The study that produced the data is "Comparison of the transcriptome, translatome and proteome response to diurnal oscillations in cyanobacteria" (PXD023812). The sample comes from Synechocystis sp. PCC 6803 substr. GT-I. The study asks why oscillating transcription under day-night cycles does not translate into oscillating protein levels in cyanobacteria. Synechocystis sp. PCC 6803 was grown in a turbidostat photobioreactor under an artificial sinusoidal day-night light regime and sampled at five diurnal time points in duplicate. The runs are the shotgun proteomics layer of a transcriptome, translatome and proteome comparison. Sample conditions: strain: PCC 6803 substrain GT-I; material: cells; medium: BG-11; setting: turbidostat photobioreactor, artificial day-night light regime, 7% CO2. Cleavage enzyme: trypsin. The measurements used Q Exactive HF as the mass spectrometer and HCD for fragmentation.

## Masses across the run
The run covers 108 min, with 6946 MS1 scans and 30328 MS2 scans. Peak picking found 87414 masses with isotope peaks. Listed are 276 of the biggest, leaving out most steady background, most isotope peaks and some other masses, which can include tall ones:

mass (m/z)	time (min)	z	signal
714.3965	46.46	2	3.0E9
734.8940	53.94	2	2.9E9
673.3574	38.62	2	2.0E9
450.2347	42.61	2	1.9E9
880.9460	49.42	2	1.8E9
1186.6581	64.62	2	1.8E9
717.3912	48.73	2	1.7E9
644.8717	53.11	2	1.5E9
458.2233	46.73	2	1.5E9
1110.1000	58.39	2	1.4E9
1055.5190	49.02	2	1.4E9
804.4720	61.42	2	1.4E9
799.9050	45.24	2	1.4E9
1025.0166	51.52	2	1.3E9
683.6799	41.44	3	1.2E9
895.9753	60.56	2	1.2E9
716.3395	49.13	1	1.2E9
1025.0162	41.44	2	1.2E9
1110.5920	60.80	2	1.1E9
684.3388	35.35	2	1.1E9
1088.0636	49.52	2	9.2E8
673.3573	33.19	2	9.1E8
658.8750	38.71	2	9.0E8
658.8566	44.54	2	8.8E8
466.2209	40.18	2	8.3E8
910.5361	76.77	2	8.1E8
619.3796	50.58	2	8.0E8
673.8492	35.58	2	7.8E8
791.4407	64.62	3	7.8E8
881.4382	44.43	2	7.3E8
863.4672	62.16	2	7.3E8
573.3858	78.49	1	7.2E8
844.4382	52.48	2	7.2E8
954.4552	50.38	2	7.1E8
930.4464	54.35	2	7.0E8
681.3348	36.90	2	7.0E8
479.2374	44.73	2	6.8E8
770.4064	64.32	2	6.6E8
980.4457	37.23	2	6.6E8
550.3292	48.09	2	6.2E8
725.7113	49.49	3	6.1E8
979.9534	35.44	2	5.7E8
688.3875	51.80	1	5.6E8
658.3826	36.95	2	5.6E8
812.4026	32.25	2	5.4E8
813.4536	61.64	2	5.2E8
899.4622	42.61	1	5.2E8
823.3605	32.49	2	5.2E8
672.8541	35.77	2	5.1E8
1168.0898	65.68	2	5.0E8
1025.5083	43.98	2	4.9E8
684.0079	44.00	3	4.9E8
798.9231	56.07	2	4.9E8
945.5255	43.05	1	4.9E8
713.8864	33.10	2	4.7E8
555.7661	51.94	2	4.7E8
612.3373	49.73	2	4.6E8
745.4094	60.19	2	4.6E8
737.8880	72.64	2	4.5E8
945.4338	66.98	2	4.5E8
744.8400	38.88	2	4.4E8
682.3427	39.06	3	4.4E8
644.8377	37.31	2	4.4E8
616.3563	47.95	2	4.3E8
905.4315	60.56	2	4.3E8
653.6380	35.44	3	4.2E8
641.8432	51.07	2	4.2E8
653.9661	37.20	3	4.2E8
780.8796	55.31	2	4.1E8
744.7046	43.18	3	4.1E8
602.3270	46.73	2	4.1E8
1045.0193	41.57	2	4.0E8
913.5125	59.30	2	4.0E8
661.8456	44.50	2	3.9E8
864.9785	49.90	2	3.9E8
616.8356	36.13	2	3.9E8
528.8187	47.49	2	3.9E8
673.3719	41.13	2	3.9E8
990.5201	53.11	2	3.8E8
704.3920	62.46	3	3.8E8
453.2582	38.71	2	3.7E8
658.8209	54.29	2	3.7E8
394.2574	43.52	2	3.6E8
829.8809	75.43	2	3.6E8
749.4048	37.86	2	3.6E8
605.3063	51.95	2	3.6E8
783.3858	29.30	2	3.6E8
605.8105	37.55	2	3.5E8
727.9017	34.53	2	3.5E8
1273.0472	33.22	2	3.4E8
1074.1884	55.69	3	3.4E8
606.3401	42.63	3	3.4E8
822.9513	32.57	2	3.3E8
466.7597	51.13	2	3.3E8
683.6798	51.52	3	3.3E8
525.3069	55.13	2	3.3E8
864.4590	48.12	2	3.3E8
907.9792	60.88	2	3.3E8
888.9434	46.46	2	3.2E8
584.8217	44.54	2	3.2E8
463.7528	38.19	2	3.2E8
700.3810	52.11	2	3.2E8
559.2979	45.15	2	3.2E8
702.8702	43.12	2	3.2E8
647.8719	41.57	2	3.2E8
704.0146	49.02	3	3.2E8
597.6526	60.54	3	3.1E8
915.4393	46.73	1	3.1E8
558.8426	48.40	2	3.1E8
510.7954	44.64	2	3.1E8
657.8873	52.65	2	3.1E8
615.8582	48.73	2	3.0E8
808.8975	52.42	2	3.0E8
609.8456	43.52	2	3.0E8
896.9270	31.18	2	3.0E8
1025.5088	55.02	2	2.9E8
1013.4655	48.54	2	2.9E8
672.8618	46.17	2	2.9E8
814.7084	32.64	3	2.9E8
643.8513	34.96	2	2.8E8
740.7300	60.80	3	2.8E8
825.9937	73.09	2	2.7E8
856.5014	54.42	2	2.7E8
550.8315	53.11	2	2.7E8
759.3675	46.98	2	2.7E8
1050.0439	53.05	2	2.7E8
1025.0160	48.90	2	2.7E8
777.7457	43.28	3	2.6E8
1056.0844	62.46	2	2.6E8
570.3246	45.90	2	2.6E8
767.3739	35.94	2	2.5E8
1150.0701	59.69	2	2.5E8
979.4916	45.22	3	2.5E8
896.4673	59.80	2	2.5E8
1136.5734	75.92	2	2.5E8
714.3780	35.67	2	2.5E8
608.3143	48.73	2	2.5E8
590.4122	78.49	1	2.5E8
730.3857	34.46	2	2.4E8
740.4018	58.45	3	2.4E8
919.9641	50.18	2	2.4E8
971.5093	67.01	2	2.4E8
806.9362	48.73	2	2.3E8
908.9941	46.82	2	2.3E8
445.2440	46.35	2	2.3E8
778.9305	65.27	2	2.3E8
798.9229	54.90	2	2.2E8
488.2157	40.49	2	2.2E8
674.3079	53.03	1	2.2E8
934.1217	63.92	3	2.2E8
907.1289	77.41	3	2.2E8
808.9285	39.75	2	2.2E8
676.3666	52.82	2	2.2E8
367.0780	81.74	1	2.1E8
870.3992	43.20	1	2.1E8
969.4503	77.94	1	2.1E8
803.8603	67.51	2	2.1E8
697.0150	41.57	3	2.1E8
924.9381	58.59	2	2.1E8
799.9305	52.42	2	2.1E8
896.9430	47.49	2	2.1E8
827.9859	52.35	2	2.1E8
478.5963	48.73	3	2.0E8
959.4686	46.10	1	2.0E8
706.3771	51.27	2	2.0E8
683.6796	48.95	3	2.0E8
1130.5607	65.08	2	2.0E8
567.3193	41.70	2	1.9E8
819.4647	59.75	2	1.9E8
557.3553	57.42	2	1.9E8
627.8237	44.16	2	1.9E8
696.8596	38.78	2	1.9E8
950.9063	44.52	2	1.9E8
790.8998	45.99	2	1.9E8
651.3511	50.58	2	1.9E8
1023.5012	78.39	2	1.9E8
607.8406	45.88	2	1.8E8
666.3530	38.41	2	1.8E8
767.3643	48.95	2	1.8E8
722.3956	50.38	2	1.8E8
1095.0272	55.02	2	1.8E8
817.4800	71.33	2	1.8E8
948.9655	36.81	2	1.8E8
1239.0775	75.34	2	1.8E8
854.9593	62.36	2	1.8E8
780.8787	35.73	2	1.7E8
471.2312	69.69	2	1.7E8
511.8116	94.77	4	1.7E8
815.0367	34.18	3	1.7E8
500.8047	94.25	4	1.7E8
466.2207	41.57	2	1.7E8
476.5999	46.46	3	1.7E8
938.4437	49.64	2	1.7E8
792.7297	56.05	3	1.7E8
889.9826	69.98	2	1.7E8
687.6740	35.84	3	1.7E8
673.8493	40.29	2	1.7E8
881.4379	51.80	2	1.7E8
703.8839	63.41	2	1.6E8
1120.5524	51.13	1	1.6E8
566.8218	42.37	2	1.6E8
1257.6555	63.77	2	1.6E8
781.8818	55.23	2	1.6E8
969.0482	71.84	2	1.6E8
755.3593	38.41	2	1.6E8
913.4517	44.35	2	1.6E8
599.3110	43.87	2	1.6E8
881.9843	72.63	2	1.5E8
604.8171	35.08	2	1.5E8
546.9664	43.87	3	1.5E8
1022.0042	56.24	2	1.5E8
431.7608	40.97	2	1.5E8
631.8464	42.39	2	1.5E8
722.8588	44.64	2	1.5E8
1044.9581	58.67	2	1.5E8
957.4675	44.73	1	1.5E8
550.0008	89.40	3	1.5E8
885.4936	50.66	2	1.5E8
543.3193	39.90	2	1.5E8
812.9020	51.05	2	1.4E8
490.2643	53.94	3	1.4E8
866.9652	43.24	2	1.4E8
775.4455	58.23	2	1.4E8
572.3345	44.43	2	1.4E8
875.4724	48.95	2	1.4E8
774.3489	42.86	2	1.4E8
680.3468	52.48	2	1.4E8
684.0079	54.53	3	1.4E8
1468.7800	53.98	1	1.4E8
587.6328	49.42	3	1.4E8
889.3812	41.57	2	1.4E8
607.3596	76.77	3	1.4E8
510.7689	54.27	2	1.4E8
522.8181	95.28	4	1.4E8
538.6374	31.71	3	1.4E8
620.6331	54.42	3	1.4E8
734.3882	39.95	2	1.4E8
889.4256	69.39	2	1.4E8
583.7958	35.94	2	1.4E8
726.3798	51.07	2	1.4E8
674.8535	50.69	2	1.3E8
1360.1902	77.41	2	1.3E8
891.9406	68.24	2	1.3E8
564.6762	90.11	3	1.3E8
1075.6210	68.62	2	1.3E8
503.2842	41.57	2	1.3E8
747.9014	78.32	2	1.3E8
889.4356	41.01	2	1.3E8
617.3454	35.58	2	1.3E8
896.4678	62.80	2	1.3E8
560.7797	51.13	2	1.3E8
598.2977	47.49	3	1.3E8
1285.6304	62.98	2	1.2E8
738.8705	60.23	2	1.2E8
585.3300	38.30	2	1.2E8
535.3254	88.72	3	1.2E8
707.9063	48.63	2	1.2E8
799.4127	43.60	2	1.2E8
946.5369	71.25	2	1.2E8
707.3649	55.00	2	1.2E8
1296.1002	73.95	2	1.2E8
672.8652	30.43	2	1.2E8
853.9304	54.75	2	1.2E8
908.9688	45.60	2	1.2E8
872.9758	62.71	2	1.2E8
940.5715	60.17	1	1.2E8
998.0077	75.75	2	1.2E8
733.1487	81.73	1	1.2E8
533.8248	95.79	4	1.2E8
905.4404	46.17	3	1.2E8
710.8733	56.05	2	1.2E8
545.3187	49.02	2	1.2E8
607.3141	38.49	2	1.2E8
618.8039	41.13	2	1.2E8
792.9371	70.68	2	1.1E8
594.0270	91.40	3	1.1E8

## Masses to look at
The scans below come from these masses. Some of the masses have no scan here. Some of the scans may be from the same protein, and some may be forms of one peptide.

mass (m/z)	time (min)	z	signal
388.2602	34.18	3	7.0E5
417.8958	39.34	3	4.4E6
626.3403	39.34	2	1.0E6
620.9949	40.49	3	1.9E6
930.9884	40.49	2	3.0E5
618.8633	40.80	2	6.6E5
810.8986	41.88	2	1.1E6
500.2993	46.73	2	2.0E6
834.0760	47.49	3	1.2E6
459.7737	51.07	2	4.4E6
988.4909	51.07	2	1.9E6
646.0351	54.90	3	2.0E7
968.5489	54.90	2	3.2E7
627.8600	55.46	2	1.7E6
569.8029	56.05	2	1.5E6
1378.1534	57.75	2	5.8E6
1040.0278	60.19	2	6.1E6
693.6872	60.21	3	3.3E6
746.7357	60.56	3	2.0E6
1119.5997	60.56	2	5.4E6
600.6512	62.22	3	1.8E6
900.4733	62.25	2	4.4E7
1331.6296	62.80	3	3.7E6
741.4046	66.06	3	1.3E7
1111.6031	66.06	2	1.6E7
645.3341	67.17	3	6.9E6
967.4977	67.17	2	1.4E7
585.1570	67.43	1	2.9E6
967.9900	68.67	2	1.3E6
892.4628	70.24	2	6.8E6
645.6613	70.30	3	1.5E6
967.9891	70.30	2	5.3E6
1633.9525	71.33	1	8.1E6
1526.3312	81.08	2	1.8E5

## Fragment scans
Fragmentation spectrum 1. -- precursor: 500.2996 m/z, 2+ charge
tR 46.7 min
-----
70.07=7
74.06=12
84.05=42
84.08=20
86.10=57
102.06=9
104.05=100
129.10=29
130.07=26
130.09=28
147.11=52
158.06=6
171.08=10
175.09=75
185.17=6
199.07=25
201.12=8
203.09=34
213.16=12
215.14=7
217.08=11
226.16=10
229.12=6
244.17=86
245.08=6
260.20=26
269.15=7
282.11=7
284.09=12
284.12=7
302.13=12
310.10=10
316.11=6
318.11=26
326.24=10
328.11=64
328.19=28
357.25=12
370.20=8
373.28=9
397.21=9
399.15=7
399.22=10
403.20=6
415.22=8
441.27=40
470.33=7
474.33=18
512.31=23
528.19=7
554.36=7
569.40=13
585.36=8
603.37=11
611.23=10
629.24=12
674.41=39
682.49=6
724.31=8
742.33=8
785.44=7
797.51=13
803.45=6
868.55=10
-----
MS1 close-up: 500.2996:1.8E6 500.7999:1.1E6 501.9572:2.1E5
Interpreted peaks:
147.11,y1 +K
244.17,y2 +P
357.25,y3 +I
470.33,y4 +L
569.40,y5 +V
682.49,y6 +I
797.51,y7 +D
868.55,y8 +A
203.09,b2 +MA
318.11,b3 +D
129.10,y1-18
130.09,y1-17
226.16,y2-18
175.09,a2
185.17,internal-IV-28
201.12,internal-DI-28
213.16,internal-IV
229.12,internal-DI
326.24,internal-IVL
328.19,internal-DIV
399.22,internal-ADIV
441.27,internal-DIVL
70.07,immonium P
84.08,immonium K-17
86.10,immonium L/I
104.05,immonium M
Matches: {"MADIVLIPK": "99%"}

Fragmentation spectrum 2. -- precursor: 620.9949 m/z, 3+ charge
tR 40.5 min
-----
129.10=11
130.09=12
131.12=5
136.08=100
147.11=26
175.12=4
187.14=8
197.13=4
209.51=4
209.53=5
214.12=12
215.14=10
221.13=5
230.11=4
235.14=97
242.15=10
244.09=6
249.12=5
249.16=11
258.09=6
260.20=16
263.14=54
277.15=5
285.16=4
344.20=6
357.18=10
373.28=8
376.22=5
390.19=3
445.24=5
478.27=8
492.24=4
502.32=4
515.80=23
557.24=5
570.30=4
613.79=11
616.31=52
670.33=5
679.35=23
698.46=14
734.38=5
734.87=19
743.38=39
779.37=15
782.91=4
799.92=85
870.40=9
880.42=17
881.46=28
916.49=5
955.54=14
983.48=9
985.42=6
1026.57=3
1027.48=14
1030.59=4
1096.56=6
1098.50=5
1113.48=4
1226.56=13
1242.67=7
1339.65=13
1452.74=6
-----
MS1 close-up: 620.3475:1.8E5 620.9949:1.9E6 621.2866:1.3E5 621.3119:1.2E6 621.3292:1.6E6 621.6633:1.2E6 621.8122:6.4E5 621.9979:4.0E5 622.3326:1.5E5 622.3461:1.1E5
Interpreted peaks:
147.11,y1 +K
260.20,y2 +I
373.28,y3 +L
187.14,y3^2
502.32,y4 +E
1030.59,y9
515.80,y9^2
1242.67,y11 +PD
679.35,y12^2 +D
743.38,y13^2 +Q
799.92,y14^2 +L
881.46,y15^2 +Y
263.14,b2 +VY
376.22,b3 +L
129.10,y1-18
130.09,y1-17
734.38,y13-18^2
734.87,y13-17^2
870.40,b8-18
1027.48,b9-17
235.14,a2
242.15,internal-LQ
244.09,internal-QD
249.16,internal-YL-28
277.15,internal-YL
357.18,internal-LQD
136.08,immonium Y
Matches: {"VYLQDPDGRDTVELIK": "99%"}

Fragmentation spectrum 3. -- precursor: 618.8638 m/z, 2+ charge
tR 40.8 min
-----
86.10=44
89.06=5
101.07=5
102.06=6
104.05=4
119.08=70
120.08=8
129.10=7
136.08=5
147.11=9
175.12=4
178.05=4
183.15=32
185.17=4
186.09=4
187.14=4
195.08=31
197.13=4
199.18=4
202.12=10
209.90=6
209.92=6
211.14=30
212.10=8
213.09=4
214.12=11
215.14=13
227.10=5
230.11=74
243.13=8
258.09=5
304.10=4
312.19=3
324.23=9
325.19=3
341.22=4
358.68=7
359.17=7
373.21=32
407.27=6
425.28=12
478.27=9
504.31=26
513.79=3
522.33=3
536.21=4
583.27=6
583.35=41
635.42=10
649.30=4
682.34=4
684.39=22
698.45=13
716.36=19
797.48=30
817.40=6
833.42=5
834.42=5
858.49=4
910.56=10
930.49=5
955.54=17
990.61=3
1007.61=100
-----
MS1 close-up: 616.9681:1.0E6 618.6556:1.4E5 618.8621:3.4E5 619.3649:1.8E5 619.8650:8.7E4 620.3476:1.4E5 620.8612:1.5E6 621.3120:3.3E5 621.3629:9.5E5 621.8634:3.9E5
Interpreted peaks:
147.11,y1 +K
373.21,y3 +PE
583.35,y5 +PL
684.39,y6 +T
797.48,y7 +L
910.56,y8 +L
1007.61,y9 +P
504.31,y9^2
230.11,b2 +TQ
129.10,y1-18
212.10,b2-18
213.09,b2-17
202.12,a2
183.15,internal-PL-28
187.14,internal-LT-28
197.13,internal-LT-18
211.14,internal-PL
215.14,internal-LT
227.10,internal-PE
312.19,internal-LTP
324.23,internal-PLL
425.28,internal-PLLT
522.33,internal-PLLTP
635.42,internal-PLLTPL
86.10,immonium L/I
101.07,immonium Q
102.06,immonium E
Matches: {"TQPLLTPLPEK": "99%"}

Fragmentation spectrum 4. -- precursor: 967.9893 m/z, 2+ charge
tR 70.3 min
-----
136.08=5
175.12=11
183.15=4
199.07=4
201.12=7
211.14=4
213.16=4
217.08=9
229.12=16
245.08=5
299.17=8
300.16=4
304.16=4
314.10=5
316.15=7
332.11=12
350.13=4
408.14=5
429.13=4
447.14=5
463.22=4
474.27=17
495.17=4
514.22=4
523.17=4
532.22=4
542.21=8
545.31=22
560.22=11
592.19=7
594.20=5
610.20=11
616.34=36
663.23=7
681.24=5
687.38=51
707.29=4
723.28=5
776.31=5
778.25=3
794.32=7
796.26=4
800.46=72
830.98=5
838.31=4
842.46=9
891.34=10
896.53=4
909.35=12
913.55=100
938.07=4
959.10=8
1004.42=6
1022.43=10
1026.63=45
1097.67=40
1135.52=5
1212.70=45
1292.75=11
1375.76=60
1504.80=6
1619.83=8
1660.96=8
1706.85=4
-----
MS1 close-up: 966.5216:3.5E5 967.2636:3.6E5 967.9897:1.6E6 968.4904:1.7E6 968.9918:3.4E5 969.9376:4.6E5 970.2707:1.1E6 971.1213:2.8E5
Interpreted peaks:
175.12,y1 +R
304.16,y2 +E
474.27,y4 +GL
545.31,y5 +A
616.34,y6 +A
687.38,y7 +A
800.46,y8 +L
913.55,y9 +I
1026.63,y10 +I
1097.67,y11 +A
1212.70,y12 +D
1375.76,y13 +Y
1504.80,y14 +E
1619.83,y15 +N(deam)
1706.85,y16 +S
229.12,b2 +LD
316.15,b3 +S
560.22,b5 +N(deam)E
723.28,b6 +Y
838.31,b7 +D
909.35,b8 +A
1022.43,b9 +I
1135.52,b10 +I
542.21,b5-18
891.34,b8-18
1004.42,b9-18
201.12,a2
532.22,a5
217.08,internal-N(deam)E-28
245.08,internal-N(deam)E
300.16,internal-DAI
314.10,internal-SN(deam)E-18
332.11,internal-SN(deam)E
350.13,internal-YDA
408.14,internal-N(deam)EY
447.14,internal-DSN(deam)E
463.22,internal-YDAI
495.17,internal-SN(deam)EY
523.17,internal-N(deam)EYD
136.08,immonium Y
Matches: {"LDSN(deam)EYDAIILAAAGLER": "99%"}

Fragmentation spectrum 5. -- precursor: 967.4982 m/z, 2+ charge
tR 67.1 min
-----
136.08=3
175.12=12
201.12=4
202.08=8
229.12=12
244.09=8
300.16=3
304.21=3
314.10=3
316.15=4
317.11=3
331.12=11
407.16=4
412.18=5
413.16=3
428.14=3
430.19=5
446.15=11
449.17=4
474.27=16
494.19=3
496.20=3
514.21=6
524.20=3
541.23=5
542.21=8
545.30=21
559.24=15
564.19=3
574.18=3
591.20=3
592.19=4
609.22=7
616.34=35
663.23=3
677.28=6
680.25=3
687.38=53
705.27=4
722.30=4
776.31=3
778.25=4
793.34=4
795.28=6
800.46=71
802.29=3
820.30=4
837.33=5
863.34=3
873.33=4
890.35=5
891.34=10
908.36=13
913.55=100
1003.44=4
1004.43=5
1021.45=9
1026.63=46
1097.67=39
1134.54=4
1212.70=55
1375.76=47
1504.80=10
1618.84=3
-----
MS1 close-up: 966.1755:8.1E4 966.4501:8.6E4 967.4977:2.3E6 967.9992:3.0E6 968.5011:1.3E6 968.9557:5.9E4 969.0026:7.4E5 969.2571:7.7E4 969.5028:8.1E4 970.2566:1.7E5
Relative to scan 4, the neutral mass is about 0.98 Da lighter. The peaks in common include that scan's y7, y8, y9, y10, y11, y12, y13 and y14. Shifted by that mass: that scan's b5 to 559.24, b6 to 722.30, b7 to 837.33, b8 to 908.36, b9 to 1021.45.
Interpreted peaks:
175.12,y1 +R
474.27,y4 +GLE
545.30,y5 +A
616.34,y6 +A
687.38,y7 +A
800.46,y8 +L
913.55,y9 +I
1026.63,y10 +I
1097.67,y11 +A
1212.70,y12 +D
1375.76,y13 +Y
1504.80,y14 +E
1618.84,y15 +N
229.12,b2 +LD
316.15,b3 +S
430.19,b4 +N
559.24,b5 +E
722.30,b6 +Y
837.33,b7 +D
908.36,b8 +A
1021.45,b9 +I
1134.54,b10 +I
412.18,b4-18
413.16,b4-17
541.23,b5-18
542.21,b5-17
705.27,b6-17
820.30,b7-17
890.35,b8-18
891.34,b8-17
1003.44,b9-18
1004.43,b9-17
201.12,a2
202.08,internal-SN
244.09,internal-NE
300.16,internal-DAI
317.11,internal-DSN
331.12,internal-SNE
407.16,internal-NEY
446.15,internal-DSNE
494.19,internal-SNEY
136.08,immonium Y
Matches: {"LDSNEYDAIILAAAGLER": "99%"}

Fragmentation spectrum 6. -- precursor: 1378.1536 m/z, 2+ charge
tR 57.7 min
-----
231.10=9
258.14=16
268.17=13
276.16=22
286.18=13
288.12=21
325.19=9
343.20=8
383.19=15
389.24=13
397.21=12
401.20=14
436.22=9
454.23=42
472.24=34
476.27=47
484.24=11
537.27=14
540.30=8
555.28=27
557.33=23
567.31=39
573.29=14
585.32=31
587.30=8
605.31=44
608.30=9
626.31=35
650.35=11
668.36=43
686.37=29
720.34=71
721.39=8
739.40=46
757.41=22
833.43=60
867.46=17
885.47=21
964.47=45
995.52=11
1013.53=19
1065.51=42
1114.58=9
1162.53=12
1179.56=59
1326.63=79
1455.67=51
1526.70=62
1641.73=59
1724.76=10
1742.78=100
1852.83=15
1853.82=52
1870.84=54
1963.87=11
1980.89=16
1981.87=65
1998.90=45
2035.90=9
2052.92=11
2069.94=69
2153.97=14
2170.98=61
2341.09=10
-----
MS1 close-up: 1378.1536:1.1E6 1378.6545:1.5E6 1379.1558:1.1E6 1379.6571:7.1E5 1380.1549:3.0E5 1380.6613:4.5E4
Interpreted peaks:
276.16,y2 +EK
389.24,y3 +I
476.27,y4 +S
605.31,y5 +E
720.34,y6 +D
833.43,y7 +L
964.47,y8 +M
1065.51,y9 +T
1179.56,y10 +N
1326.63,y11 +F
1455.67,y12 +E
1526.70,y13 +A
1641.73,y14 +D
1742.78,y15 +T
1870.84,y16 +Q
1998.90,y17 +Q
2069.94,y18 +A
2170.98,y19 +T
2341.09,y21 +GL
286.18,b3 +ALT
472.24,b5 +EG
585.32,b6 +L
686.37,b7 +T
757.41,b8 +A
885.47,b9 +Q
1013.53,b10 +Q
1114.58,b11 +T
258.14,y2-18
587.30,y5-18
1162.53,y10-17
1724.76,y15-18
1852.83,y16-18
1853.82,y16-17
1980.89,y17-18
1981.87,y17-17
2052.92,y18-17
2153.97,y19-17
268.17,b3-18
397.21,b4-18
454.23,b5-18
567.31,b6-18
668.36,b7-18
739.40,b8-18
867.46,b9-18
995.52,b10-18
557.33,a6
231.10,internal-TE
288.12,internal-TEG
343.20,internal-GLTA
401.20,internal-LTEG
Matches: {"ALTEGLTAQQTDAEFNTMLDESIEK": "99%"}

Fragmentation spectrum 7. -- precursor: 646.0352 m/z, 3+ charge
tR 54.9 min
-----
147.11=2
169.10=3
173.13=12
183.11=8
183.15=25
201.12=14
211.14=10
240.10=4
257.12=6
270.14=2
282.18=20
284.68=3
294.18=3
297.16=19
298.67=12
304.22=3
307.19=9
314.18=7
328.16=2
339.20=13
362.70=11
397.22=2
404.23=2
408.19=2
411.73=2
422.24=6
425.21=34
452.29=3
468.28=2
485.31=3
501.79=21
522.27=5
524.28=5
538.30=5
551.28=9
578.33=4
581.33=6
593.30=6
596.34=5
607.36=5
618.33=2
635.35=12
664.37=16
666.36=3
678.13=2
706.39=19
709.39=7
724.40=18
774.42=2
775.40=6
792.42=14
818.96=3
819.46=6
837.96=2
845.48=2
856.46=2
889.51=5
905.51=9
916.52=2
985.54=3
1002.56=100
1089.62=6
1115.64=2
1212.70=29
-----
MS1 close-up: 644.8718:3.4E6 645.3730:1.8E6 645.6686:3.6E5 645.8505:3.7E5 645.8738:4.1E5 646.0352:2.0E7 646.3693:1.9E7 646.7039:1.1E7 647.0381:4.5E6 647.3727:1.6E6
Interpreted peaks:
147.11,y1 +K
294.18,y2 +F
422.24,y3 +Q
551.28,y4 +E
664.37,y5 +L
792.42,y6 +Q
905.51,y7 +L
1002.56,y8 +P
501.79,y8^2
1115.64,y9 +L
1212.70,y10 +P
818.96,y14^2
201.12,b2 +IS
468.28,b5 +VPA
596.34,b6 +Q
724.40,b7 +Q
404.23,y3-18
774.42,y6-18
775.40,y6-17
985.54,y8-17
183.11,b2-18
282.18,b3-18
578.33,b6-18
706.39,b7-18
916.52,b9-18
173.13,a2
169.10,internal-PA
183.15,internal-PL-28
211.14,internal-PL
257.12,internal-QQ
297.16,internal-PAQ
328.16,internal-AQQ
339.20,internal-QPL
425.21,internal-PAQQ
452.29,internal-LPLQ
522.27,internal-PAQQP
581.33,internal-PLQLE
635.35,internal-PAQQPL
709.39,internal-PLQLEQ
Matches: {"ISVPAQQPLPLQLEQFK": "99%"}

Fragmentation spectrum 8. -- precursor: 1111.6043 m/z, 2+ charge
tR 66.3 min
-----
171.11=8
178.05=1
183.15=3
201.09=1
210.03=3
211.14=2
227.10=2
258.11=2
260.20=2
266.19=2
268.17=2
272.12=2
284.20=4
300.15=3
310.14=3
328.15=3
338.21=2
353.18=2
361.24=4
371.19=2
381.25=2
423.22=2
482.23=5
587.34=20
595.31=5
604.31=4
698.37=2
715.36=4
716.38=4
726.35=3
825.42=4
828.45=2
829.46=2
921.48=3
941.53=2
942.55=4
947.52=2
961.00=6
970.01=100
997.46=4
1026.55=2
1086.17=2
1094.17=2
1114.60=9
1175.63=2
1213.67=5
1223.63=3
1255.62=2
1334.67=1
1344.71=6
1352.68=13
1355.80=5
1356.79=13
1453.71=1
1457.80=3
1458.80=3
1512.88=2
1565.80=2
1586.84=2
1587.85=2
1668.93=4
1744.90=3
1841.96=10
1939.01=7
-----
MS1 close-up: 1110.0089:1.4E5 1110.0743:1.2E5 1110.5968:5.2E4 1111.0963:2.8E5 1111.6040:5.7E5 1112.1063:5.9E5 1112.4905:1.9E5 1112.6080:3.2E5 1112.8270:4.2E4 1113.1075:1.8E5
Interpreted peaks:
260.20,y2 +IK
361.24,y3 +T
587.34,y5 +PE
716.38,y6 +E
829.46,y7 +L
942.55,y8 +L
1114.60,y10 +GD
1213.67,y11 +V
1344.71,y12 +M
1457.80,y13 +I
1586.84,y14 +E
1744.90,y16 +GT
1841.96,y17 +P
921.48,y17^2
1939.01,y18 +P
970.01,y18^2
1026.55,y19^2 +L
171.11,b2 +AV
284.20,b3 +L
381.25,b4 +P
698.37,y6-18
961.00,y18-18^2
266.19,b3-18
183.15,internal-LP-28
211.14,internal-LP
227.10,internal-EP
272.12,internal-VGD
310.14,internal-PET-18
328.15,internal-PET
353.18,internal-PPGT
482.23,internal-PPGTE
595.31,internal-PPGTEI
1458.80,y13+i
1587.85,y14+i
Matches: {"AVLPPGTEIMVGDLLEPETIK": "99%"}

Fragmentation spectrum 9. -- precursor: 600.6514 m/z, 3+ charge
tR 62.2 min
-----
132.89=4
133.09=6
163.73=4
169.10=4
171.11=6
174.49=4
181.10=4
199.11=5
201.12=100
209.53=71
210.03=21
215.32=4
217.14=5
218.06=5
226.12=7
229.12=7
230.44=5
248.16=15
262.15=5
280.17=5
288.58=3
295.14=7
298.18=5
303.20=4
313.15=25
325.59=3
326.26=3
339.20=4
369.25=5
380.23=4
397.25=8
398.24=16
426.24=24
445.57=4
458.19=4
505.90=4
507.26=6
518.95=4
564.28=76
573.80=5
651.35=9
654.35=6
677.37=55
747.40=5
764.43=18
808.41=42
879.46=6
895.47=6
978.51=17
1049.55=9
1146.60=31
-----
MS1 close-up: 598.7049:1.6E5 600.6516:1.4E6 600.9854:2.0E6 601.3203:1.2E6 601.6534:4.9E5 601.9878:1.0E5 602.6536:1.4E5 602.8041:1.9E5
Interpreted peaks:
248.16,y2 +TK
507.26,y4 +C(cam)V
564.28,y5 +G
677.37,y6 +L
808.41,y7 +M
978.51,y9 +GL
1049.55,y10 +A
1146.60,y11 +P
573.80,y11^2
229.12,b2 +DL
654.35,b6
879.46,b9 +PAG
201.12,a2
298.18,a3
169.10,internal-PA
171.11,internal-GL
181.10,internal-PT-18
199.11,internal-PT
218.06,internal-GC(cam)
226.12,internal-PAG
295.14,internal-PTN-18
313.15,internal-PTN
339.20,internal-LPAG
426.24,internal-LPTN
Matches: {"DLPTNLPAGLMLGC(cam)VTK": "99%"}

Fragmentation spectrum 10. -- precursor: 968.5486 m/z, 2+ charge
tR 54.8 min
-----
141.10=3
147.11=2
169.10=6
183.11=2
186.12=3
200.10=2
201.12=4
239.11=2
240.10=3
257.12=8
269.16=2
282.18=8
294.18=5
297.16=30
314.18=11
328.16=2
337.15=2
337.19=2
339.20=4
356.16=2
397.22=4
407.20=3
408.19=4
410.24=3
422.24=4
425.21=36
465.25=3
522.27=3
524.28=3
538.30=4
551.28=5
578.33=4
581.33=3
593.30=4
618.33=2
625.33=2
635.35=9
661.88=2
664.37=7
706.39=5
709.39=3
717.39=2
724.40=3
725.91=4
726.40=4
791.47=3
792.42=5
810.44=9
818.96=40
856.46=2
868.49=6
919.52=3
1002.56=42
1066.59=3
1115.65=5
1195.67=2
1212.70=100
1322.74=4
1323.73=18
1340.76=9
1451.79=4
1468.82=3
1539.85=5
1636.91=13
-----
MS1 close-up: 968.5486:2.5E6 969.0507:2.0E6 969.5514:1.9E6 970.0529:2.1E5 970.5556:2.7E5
Same neutral mass as scan 7, at another charge and at about the same time. Recurring here: that scan's y3, y4, y5, y6, y8, y9, y10 and y14^2.
Interpreted peaks:
147.11,y1 +K
294.18,y2 +F
422.24,y3 +Q
551.28,y4 +E
664.37,y5 +L
792.42,y6 +Q
1002.56,y8 +PL
1115.65,y9 +L
1212.70,y10 +P
1340.76,y11 +Q
1468.82,y12 +Q
1539.85,y13 +A
1636.91,y14 +P
818.96,y14^2
868.49,y15^2 +V
201.12,b2 +IS
724.40,b7
1195.67,y10-17
1322.74,y11-18
1323.73,y11-17
661.88,y11-18^2
1451.79,y12-17
725.91,y12-18^2
726.40,y12-17^2
810.44,y14-17^2
183.11,b2-18
282.18,b3-18
578.33,b6-18
706.39,b7-18
141.10,internal-PA-28
169.10,internal-PA
200.10,internal-AQ
257.12,internal-QQ
297.16,internal-PAQ
328.16,internal-AQQ
339.20,internal-QPL
425.21,internal-PAQQ
522.27,internal-PAQQP
581.33,internal-PLQLE
635.35,internal-PAQQPL
709.39,internal-PLQLEQ
Matches: {"ISVPAQQPLPLQLEQFK": "99%"}

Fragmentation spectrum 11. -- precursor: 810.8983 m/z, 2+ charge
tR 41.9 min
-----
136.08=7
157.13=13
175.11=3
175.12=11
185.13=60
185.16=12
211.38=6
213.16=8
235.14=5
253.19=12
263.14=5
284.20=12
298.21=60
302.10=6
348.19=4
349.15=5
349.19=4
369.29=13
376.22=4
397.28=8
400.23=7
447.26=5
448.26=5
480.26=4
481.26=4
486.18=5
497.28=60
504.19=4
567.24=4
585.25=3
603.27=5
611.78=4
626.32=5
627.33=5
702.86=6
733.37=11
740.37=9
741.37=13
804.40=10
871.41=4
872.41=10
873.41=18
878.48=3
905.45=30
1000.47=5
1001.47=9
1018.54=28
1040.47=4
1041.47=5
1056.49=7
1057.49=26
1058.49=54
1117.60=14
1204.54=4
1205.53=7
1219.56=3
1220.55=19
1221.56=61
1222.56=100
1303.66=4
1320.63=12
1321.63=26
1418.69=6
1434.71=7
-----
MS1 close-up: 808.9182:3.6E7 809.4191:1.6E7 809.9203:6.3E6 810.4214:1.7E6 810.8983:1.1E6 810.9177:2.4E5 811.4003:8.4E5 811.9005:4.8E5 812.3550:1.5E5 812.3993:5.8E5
Interpreted peaks:
175.12,y1 +R
733.37,y6
804.40,y7 +A
905.45,y8 +T
1018.54,y9 +I
1117.60,y10 +V
1303.66,y12 +GE
1418.69,y13 +D
504.19,b5
603.27,b6 +V
1204.54,b12
486.18,b5-18
585.25,b6-18
1056.49,b11-17
175.11,a2
Matches: {"TTDGEVITAGQMLER": "99%"}

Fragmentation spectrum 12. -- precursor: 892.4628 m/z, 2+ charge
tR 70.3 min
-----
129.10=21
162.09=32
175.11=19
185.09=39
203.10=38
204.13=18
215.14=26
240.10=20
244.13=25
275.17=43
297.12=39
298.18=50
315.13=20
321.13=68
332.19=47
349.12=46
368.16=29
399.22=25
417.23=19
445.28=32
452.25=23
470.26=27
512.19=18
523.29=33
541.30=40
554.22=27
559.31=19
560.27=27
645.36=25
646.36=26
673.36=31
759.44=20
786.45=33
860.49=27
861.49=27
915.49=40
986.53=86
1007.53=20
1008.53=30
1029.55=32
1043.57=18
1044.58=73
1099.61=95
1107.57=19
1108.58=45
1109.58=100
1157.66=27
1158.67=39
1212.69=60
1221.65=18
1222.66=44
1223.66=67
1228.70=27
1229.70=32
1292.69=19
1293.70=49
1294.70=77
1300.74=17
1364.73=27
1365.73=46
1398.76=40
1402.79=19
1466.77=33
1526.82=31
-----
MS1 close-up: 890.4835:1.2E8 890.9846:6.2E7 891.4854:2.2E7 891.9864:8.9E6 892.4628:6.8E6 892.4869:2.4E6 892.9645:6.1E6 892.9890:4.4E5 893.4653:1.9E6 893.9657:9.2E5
Interpreted peaks:
673.36,y7
786.45,y8 +I
915.49,y9 +E
986.53,y10 +A
1099.61,y11 +L
1212.69,y12 +I
1398.76,y14 +GE
1526.82,y16 +GA
315.13,b3 +EQG
541.30,y11-18^2
240.10,b2-18
297.12,b3-18
368.16,b4-18
554.22,b6-18
Matches: {"EQGAGEILAEILAEAGRG": "99%"}

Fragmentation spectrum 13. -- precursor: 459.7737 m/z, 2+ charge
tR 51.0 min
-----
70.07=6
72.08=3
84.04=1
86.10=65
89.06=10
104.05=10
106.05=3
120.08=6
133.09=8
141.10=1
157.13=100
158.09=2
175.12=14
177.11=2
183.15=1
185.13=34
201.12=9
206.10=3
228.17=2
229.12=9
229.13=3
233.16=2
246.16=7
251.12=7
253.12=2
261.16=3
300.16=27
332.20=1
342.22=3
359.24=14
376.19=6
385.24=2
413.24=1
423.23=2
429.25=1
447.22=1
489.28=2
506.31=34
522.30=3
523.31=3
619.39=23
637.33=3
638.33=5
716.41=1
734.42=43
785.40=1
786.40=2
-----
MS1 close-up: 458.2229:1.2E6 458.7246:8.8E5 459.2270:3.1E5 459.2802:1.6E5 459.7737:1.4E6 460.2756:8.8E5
Interpreted peaks:
175.12,y1 +R
246.16,y2 +A
359.24,y3 +L
506.31,y4 +F
619.39,y5 +L
734.42,y6 +D
185.13,b2 +AL
300.16,b3 +D
413.24,b4 +L
158.09,y1-17
229.13,y2-17
342.22,y3-17
489.28,y4-17
716.41,y6-18
157.13,a2
385.24,a4
201.12,internal-LD-28
229.12,internal-LD
233.16,internal-LF-28
261.16,internal-LF
332.20,internal-FLA
376.19,internal-DLF
86.10,immonium L/I
120.08,immonium F
Matches: {"ALDLFLAR": "99%"}

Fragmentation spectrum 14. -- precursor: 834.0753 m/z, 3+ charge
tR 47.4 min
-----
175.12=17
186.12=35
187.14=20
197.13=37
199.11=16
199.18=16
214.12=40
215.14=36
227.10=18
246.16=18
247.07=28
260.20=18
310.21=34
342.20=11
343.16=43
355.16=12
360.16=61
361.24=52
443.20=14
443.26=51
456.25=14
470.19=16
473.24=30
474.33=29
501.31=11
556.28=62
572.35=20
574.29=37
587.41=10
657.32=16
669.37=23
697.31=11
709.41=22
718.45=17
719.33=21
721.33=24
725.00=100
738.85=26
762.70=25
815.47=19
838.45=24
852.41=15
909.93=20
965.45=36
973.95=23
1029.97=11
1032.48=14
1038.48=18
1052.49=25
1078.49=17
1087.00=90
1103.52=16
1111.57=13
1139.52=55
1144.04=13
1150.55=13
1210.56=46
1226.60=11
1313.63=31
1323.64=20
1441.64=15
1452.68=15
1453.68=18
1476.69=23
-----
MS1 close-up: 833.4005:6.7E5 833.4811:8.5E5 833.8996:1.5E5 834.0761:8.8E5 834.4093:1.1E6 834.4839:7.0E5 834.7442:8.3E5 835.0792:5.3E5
Interpreted peaks:
175.12,y1 +R
501.31,y4 +NVL
572.35,y5 +A
709.41,y6 +H
838.45,y7 +E
1111.57,y9 +C(cam)I
1226.60,y10 +N(deam)
1313.63,y11 +S
657.32,y11^2
1476.69,y12 +Y
738.85,y12^2
852.41,y14^2 +NL
909.93,y15^2 +D
973.95,y16^2 +Q
1038.48,y17^2 +E
1087.00,y18^2 +P
725.00,y18^3
762.70,y19^3 +L
215.14,b2 +LT
965.45,y16-17^2
1029.97,y17-17^2
1078.49,y18-17^2
197.13,b2-18
310.21,b3-18
187.14,a2
343.16,internal-DNL
355.16,internal-PEQ
470.19,internal-PEQD
697.31,internal-PEQDNL
Matches: {"LTLPEQDNLYSN(deam)C(cam)IEHANVLR": "99%"}

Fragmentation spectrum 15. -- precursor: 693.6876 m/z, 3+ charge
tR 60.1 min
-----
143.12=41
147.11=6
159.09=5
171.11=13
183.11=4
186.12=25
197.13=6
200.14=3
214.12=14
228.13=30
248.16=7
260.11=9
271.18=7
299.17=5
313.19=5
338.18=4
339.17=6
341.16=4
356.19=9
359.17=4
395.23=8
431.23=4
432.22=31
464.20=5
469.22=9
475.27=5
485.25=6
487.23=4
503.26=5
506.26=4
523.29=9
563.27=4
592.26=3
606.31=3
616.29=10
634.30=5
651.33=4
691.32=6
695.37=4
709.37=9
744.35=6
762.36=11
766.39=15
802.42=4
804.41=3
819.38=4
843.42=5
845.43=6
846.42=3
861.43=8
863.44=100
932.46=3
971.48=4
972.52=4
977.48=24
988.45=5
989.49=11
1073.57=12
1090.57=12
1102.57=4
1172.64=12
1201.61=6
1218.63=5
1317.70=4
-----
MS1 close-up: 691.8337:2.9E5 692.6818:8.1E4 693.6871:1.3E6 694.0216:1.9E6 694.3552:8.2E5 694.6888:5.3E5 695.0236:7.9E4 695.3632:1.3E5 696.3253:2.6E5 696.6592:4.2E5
Interpreted peaks:
147.11,y1 +K
248.16,y2 +T
395.23,y3 +F
523.29,y4 +Q
709.37,y5 +W
766.39,y6 +G
863.44,y7 +P
432.22,y7^2
977.48,y8 +N
1090.57,y9 +L
1218.63,y10 +Q
1317.70,y11 +V
171.11,b2 +GI
228.13,b3 +G
299.17,b4 +A
356.19,b5 +G
503.26,b6 +F
634.30,b7 +M
762.36,b8 +Q
861.43,b9 +V
989.49,b10 +Q
1102.57,b11 +L
506.26,y4-17
845.43,y7-18
846.42,y7-17
1201.61,y10-17
338.18,b5-18
485.25,b6-18
616.29,b7-18
744.35,b8-18
843.42,b9-18
971.48,b10-18
143.12,a2
200.14,a3
271.18,a4
475.27,a6
606.31,a7
260.11,internal-MQ
341.16,internal-PGW
359.17,internal-MQV
464.20,internal-GFMQ
469.22,internal-PGWQ
487.23,internal-MQVQ
563.27,internal-WQFT
159.09,immonium W
Matches: {"GIGAGFMQVQLNPGWQFTK": "99%"}
Probable co-eluting peptide: NVVTGIYFLMTK/2 at m/z 693.38, with b2 214.12, b3 313.19, y6 802.42, y8 972.52, y9 1073.57, y10 1172.64

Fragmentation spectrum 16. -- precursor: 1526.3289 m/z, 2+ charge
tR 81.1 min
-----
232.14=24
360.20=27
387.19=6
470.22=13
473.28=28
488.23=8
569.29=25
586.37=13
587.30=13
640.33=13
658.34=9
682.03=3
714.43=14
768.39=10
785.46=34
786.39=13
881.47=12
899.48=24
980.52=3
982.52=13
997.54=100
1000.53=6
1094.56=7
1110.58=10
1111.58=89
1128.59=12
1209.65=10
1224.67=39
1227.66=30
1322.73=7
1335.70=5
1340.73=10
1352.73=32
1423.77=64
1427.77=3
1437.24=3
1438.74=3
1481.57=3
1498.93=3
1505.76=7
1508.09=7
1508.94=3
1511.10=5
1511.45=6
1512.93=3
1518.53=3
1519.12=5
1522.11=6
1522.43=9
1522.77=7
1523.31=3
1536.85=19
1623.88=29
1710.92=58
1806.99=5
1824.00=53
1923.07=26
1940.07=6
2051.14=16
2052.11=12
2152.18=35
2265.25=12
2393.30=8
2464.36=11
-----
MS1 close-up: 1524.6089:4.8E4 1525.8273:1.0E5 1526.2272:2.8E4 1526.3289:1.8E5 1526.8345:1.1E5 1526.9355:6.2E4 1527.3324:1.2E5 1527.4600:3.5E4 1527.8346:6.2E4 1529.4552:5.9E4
Interpreted peaks:
232.14,y2 +GR
360.20,y3 +Q
473.28,y4 +I
586.37,y5 +I
714.43,y6 +Q
785.46,y7 +A
997.54,y9 +PD
1111.58,y10 +N
1224.67,y11 +L
1352.73,y12 +Q
1423.77,y13 +A
1536.85,y14 +I
1623.88,y15 +S
1710.92,y16 +S
1824.00,y17 +L
1923.07,y18 +V
2051.14,y19 +Q
2152.18,y20 +T
2265.25,y21 +I
2393.30,y22 +Q
2464.36,y23 +A
387.19,b4
488.23,b5 +T
587.30,b6 +V
658.34,b7 +A
786.39,b8 +Q
899.48,b9 +I
1000.53,b10 +T
1128.59,b11 +Q
1227.66,b12 +V
1427.77,b14 +LS
1940.07,b19
980.52,y9-17
1094.56,y10-17
1335.70,y12-17
470.22,b5-18
569.29,b6-18
640.33,b7-18
768.39,b8-18
881.47,b9-18
982.52,b10-18
1110.58,b11-18
1209.65,b12-18
1322.73,b13-18
Matches: {"TDVATVAQITQVLSSIAQLNPDAQIIQGR picked at isotope +1": "99%"}

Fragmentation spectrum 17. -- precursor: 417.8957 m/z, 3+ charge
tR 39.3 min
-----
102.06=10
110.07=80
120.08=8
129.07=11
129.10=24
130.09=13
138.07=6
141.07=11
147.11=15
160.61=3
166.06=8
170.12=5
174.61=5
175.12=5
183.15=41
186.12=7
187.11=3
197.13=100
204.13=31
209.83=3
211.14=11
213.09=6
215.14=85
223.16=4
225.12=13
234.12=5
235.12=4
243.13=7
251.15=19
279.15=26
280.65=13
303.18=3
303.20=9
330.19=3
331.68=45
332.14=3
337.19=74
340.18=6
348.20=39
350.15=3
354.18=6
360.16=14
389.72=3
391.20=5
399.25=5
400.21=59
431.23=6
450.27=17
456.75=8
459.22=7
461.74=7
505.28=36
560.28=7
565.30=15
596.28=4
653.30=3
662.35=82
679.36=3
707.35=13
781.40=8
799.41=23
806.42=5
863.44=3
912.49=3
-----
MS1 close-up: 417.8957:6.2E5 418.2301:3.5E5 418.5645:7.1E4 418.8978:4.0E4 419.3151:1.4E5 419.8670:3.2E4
Interpreted peaks:
147.11,y1 +K
204.13,y2 +G
303.20,y3 +V
450.27,y4 +F
565.30,y5 +D
662.35,y6 +P
331.68,y6^2
799.41,y7 +H
400.21,y7^2
912.49,y8 +I
456.75,y8^2
505.28,y9^2 +P
337.19,y9^3
243.13,b2 +EL
129.10,y1-18
130.09,y1-17
186.12,y2-18
187.11,y2-17
781.40,y7-18
391.20,y7-18^2
225.12,b2-18
102.06,a1
215.14,a2
183.15,internal-LP-28
211.14,internal-LP
213.09,internal-PD
223.16,internal-IH-28
235.12,internal-HP
251.15,internal-IH
348.20,internal-PIH
350.15,internal-HPD
360.16,internal-PDF
459.22,internal-PDFV
560.28,internal-PIHPD
707.35,internal-PIHPDF
110.07,immonium H
120.08,immonium F
Matches: {"ELPIHPDFVGK": "99%"}

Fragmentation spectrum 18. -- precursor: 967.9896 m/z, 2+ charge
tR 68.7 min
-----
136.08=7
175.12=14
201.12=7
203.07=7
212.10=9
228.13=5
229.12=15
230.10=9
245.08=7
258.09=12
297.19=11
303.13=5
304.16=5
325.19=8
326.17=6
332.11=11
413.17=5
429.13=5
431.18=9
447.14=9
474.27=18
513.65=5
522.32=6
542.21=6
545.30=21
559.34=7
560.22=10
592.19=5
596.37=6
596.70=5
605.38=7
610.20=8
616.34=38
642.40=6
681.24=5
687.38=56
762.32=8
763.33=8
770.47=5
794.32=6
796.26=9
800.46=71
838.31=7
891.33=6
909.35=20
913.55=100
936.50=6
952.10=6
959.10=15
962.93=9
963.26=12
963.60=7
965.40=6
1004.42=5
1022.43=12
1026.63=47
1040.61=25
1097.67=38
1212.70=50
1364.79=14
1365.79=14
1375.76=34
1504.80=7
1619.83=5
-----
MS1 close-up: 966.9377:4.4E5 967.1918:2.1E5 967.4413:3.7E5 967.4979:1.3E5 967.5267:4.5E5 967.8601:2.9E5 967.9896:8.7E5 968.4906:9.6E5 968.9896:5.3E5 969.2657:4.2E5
Same precursor as scan 4, but 2 min earlier. Shared peaks include scan 4's y8, y9, y10, y11, y12, y13, y14 and y15.
Interpreted peaks:
175.12,y1 +R
304.16,y2 +E
474.27,y4 +GL
545.30,y5 +A
616.34,y6 +A
687.38,y7 +A
800.46,y8 +L
913.55,y9 +I
1026.63,y10 +I
1097.67,y11 +A
1212.70,y12 +D
1375.76,y13 +Y
1504.80,y14 +E
1619.83,y15 +N(deam)
229.12,b2 +LD
431.18,b4 +SN(deam)
560.22,b5 +E
838.31,b7 +YD
909.35,b8 +A
1022.43,b9 +I
413.17,b4-18
542.21,b5-18
891.33,b8-18
1004.42,b9-18
201.12,a2
203.07,internal-DS
245.08,internal-N(deam)E
332.11,internal-SN(deam)E
447.14,internal-DSN(deam)E
136.08,immonium Y
Matches: {"LDSN(deam)EYDAIILAAAGLER": "99%"}

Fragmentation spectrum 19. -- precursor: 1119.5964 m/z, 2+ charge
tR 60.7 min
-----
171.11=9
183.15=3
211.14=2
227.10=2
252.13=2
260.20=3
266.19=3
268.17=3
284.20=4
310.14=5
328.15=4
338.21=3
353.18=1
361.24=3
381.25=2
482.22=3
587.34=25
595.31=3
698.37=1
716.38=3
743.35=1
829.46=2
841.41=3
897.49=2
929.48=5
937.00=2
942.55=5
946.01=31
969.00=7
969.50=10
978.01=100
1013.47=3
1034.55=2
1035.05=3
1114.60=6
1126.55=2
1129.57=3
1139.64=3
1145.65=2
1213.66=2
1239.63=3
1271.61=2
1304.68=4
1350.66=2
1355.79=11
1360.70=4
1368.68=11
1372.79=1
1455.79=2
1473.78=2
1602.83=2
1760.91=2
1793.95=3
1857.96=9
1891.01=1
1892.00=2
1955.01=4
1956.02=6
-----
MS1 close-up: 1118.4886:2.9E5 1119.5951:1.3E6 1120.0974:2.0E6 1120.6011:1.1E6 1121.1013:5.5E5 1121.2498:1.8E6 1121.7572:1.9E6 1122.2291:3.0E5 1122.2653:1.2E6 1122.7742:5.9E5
Against scan 8, this peptide measures about 15.98 Da heavier. The peaks in common include scan 8's y2, y3, y5, y6, y7, y8, y10 and y11. Moved by the same mass: scan 8's y12 to 1360.70, y13 to 1473.78, y14 to 1602.83, y16 to 1760.91, y17 to 1857.96.
Interpreted peaks:
260.20,y2 +IK
361.24,y3 +T
587.34,y5 +PE
716.38,y6 +E
829.46,y7 +L
942.55,y8 +L
1114.60,y10 +GD
1213.66,y11 +V
1360.70,y12 +M(ox)
1473.78,y13 +I
1602.83,y14 +E
1760.91,y16 +GT
1857.96,y17 +P
929.48,y17^2
1955.01,y18 +P
978.01,y18^2
1034.55,y19^2 +L
171.11,b2 +AV
284.20,b3 +L
381.25,b4 +P
698.37,y6-18
1455.79,y13-18
1793.95,y17-64
897.49,y17-64^2
1891.01,y18-64
946.01,y18-64^2
969.00,y18-18^2
266.19,b3-18
183.15,internal-LP-28
211.14,internal-LP
227.10,internal-EP
252.13,internal-PPG
310.14,internal-PET-18
328.15,internal-PET
353.18,internal-PPGT
482.22,internal-PPGTE
595.31,internal-PPGTEI
969.50,y18-18^2+i
1035.05,y19^2+i
1892.00,y18-64+i
1956.02,y18+i
Matches: {"AVLPPGTEIM(ox)VGDLLEPETIK": "99%"}

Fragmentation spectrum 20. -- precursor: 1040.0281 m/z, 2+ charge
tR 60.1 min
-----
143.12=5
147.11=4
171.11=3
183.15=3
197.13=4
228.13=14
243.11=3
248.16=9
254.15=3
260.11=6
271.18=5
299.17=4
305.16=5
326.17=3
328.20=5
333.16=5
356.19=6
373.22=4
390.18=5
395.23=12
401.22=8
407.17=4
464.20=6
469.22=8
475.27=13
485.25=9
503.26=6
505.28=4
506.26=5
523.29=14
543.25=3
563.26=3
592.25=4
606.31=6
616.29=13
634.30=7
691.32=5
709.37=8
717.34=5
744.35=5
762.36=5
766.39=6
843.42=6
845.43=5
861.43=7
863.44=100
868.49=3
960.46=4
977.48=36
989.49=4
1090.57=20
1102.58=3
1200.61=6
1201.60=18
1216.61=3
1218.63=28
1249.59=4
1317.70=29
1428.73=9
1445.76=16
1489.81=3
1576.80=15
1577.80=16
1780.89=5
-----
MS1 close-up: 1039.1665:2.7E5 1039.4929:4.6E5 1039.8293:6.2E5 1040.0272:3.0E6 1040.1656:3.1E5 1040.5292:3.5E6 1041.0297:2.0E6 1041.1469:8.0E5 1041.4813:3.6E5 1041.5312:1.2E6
The same neutral mass as scan 15, in a different charge state and at about the same time. Recurring here: scan 15's y4, y5, y6, y7, y8, y9, y10 and y11.
Interpreted peaks:
147.11,y1 +K
248.16,y2 +T
395.23,y3 +F
523.29,y4 +Q
709.37,y5 +W
766.39,y6 +G
863.44,y7 +P
977.48,y8 +N
1090.57,y9 +L
1218.63,y10 +Q
1317.70,y11 +V
1445.76,y12 +Q
1576.80,y13 +M
1780.89,y15 +GF
171.11,b2 +GI
228.13,b3 +G
299.17,b4 +A
356.19,b5 +G
503.26,b6 +F
634.30,b7 +M
762.36,b8 +Q
861.43,b9 +V
989.49,b10 +Q
1102.58,b11 +L
1216.61,b12 +N
505.28,y4-18
506.26,y4-17
845.43,y7-18
960.46,y8-17
1200.61,y10-18
1201.60,y10-17
1428.73,y12-17
485.25,b6-18
616.29,b7-18
744.35,b8-18
843.42,b9-18
143.12,a2
271.18,a4
328.20,a5
475.27,a6
606.31,a7
260.11,internal-MQ
333.16,internal-GAGF
407.17,internal-FMQ
464.20,internal-GFMQ
469.22,internal-PGWQ
563.26,internal-WQFT
717.34,internal-PGWQFT
1577.80,y13+i
Matches: {"GIGAGFMQVQLNPGWQFTK": "99%"}

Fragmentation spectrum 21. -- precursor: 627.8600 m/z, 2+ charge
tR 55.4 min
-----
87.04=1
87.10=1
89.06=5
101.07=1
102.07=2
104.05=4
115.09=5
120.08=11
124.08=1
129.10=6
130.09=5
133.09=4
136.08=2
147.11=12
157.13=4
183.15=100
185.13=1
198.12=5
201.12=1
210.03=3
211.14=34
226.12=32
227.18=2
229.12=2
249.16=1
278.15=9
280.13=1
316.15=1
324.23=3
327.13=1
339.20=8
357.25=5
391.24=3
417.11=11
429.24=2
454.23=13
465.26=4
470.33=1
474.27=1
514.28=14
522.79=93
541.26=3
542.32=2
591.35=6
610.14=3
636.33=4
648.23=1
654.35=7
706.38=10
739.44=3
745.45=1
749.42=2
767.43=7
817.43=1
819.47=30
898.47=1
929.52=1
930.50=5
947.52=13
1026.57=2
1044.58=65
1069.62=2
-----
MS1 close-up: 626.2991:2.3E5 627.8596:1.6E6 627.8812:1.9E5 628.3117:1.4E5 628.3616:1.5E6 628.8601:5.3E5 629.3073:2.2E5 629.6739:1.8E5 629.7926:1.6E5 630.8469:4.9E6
Interpreted peaks:
147.11,y1 +K
278.15,y2 +M
391.24,y3 +L
591.35,y5 +SL
706.38,y6 +D
819.47,y7 +L
947.52,y8 +Q
474.27,y8^2
1044.58,y9 +P
522.79,y9^2
211.14,b2 +PI
129.10,y1-18
130.09,y1-17
929.52,y8-18
930.50,y8-17
465.26,y8-18^2
1026.57,y9-18
514.28,y9-17^2
183.15,a2
198.12,internal-PQ-28
201.12,internal-SL
226.12,internal-PQ
227.18,internal-LL
229.12,internal-LD
316.15,internal-LDS
339.20,internal-IPQ
429.24,internal-LDSL
454.23,internal-PQLD
541.26,internal-PQLDS
654.35,internal-PQLDSL
101.07,immonium Q
104.05,immonium M
Matches: {"PIPQLDSLLMK": "99%"}

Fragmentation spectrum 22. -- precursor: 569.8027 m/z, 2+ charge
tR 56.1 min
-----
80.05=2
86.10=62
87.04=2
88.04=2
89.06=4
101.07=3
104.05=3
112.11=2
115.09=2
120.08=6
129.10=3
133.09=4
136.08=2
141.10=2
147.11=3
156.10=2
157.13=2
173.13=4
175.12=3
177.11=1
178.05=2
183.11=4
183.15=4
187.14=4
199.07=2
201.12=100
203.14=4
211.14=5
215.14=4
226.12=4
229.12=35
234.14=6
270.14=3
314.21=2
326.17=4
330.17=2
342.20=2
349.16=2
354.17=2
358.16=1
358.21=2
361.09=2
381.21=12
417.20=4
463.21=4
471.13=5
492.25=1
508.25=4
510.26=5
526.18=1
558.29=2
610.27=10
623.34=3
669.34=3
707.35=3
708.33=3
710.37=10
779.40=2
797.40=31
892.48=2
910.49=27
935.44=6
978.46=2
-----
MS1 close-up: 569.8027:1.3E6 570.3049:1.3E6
Interpreted peaks:
147.11,y1 +K
234.14,y2 +S
381.21,y3 +F
510.26,y4 +E
623.34,y5 +L
710.37,y6 +S
797.40,y7 +S
910.49,y8 +L
229.12,b2 +DI
342.20,b3 +L
129.10,y1-18
492.25,y4-18
779.40,y7-18
892.48,y8-18
88.04,a1
201.12,a2
314.21,a3
330.17,internal-SLE
417.20,internal-SSLE
86.10,immonium L/I
120.08,immonium F
Matches: {"DILSSLEFSK": "99%"}

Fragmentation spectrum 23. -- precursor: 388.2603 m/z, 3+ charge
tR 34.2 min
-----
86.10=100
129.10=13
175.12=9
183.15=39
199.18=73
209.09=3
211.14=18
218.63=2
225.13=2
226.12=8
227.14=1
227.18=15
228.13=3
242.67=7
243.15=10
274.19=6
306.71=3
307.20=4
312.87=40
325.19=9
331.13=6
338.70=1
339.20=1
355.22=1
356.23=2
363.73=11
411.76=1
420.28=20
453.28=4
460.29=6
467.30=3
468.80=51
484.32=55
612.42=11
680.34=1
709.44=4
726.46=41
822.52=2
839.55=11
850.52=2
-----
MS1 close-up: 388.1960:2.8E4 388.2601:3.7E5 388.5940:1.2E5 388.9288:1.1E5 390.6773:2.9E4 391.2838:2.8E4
Interpreted peaks:
175.12,y1 +R
274.19,y2 +V
484.32,y4 +PL
242.67,y4^2
612.42,y5 +K
306.71,y5^2
726.46,y6 +N
363.73,y6^2
839.55,y7 +L
420.28,y7^2
468.80,y8^2 +P
312.87,y8^3
227.18,b2 +LI
467.30,y4-17
709.44,y6-17
355.22,y6-17^2
822.52,y7-17
411.76,y7-17^2
460.29,y8-17^2
199.18,a2
183.15,internal-IP-28
211.14,internal-IP
228.13,internal-LN
243.15,internal-NK
325.19,internal-PLN
356.23,internal-LNK
453.28,internal-PLNK
86.10,immonium L/I
Matches: {"LIPLNKPLVR": "99%"}

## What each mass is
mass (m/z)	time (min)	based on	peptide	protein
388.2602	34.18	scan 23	LIPLNKPLVR	Sll0572 protein (P74734)
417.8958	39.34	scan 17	ELPIHPDFVGK	pyrR
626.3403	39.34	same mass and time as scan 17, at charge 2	ELPIHPDFVGK	pyrR
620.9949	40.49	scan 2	VYLQDPDGRDTVELIK	pyrR
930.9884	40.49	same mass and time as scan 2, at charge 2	VYLQDPDGRDTVELIK	pyrR
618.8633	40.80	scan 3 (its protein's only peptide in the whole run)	TQPLLTPLPEK	ribF (rests on one peptide)
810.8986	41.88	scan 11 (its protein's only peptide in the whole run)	TTDGEVITAGQMLER	ABC transporter (P74317) (rests on one peptide)
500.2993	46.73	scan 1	MADIVLIPK	Sll0572 protein (P74734)
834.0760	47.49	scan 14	LTLPEQDNLYSN(deam)C(cam)IEHANVLR	fda
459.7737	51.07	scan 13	ALDLFLAR	Sll0572 protein (P74734)
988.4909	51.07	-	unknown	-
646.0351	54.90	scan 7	ISVPAQQPLPLQLEQFK	Slr1273 protein (P74185)
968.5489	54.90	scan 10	ISVPAQQPLPLQLEQFK	Slr1273 protein (P74185)
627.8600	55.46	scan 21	PIPQLDSLLMK	fda
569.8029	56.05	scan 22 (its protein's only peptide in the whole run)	DILSSLEFSK	Slr0439 protein (Q55127) (rests on one peptide)
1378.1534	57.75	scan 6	ALTEGLTAQQTDAEFNTMLDESIEK	fda
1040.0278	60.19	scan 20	GIGAGFMQVQLNPGWQFTK	Sll0319 protein (P74789)
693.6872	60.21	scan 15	GIGAGFMQVQLNPGWQFTK	Sll0319 protein (P74789)
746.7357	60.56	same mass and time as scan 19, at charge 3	AVLPPGTEIM(ox)VGDLLEPETIK	ycf39
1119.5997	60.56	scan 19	AVLPPGTEIM(ox)VGDLLEPETIK	ycf39
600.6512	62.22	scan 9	DLPTNLPAGLMLGC(cam)VTK	hemC
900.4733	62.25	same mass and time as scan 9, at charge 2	DLPTNLPAGLMLGC(cam)VTK	hemC
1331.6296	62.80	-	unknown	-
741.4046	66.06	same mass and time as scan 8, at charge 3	AVLPPGTEIMVGDLLEPETIK	ycf39
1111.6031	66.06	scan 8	AVLPPGTEIMVGDLLEPETIK	ycf39
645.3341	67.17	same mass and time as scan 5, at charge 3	LDSNEYDAIILAAAGLER	hemC
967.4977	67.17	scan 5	LDSNEYDAIILAAAGLER	hemC
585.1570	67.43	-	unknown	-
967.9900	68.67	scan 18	LDSN(deam)EYDAIILAAAGLER	hemC
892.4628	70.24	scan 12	EQGAGEILAEILAEAGRG	hemC
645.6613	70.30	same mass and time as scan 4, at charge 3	LDSN(deam)EYDAIILAAAGLER	hemC
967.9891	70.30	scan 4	LDSN(deam)EYDAIILAAAGLER	hemC
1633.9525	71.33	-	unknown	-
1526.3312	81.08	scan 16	TDVATVAQITQVLSSIAQLNPDAQIIQGR picked at isotope +1	Sll0572 protein (P74734)

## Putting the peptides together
- Scans 1, 13, 16 and 23: 4 peptides of Sll0572 protein (sll0572, P74734). These scans cover residues 282-319, 427-436 and 452-459 of its 470 residues.
- Scans 2 and 17: 2 peptides of Bifunctional protein PyrR (pyrR, Q55758). These scans cover residues 140-150 and 162-177 of its 178 residues.
- Scans 4, 5, 9, 12 and 18: 3 peptides of Porphobilinogen deaminase (hemC, P73660). These scans cover residues 88-104, 166-183 and 303-320 of its 320 residues.
- Scans 6, 14 and 21: 3 peptides of Fructose-bisphosphate aldolase class 1 (fda, P74309). These scans cover residues 124-134, 219-239 and 269-293 of its 300 residues.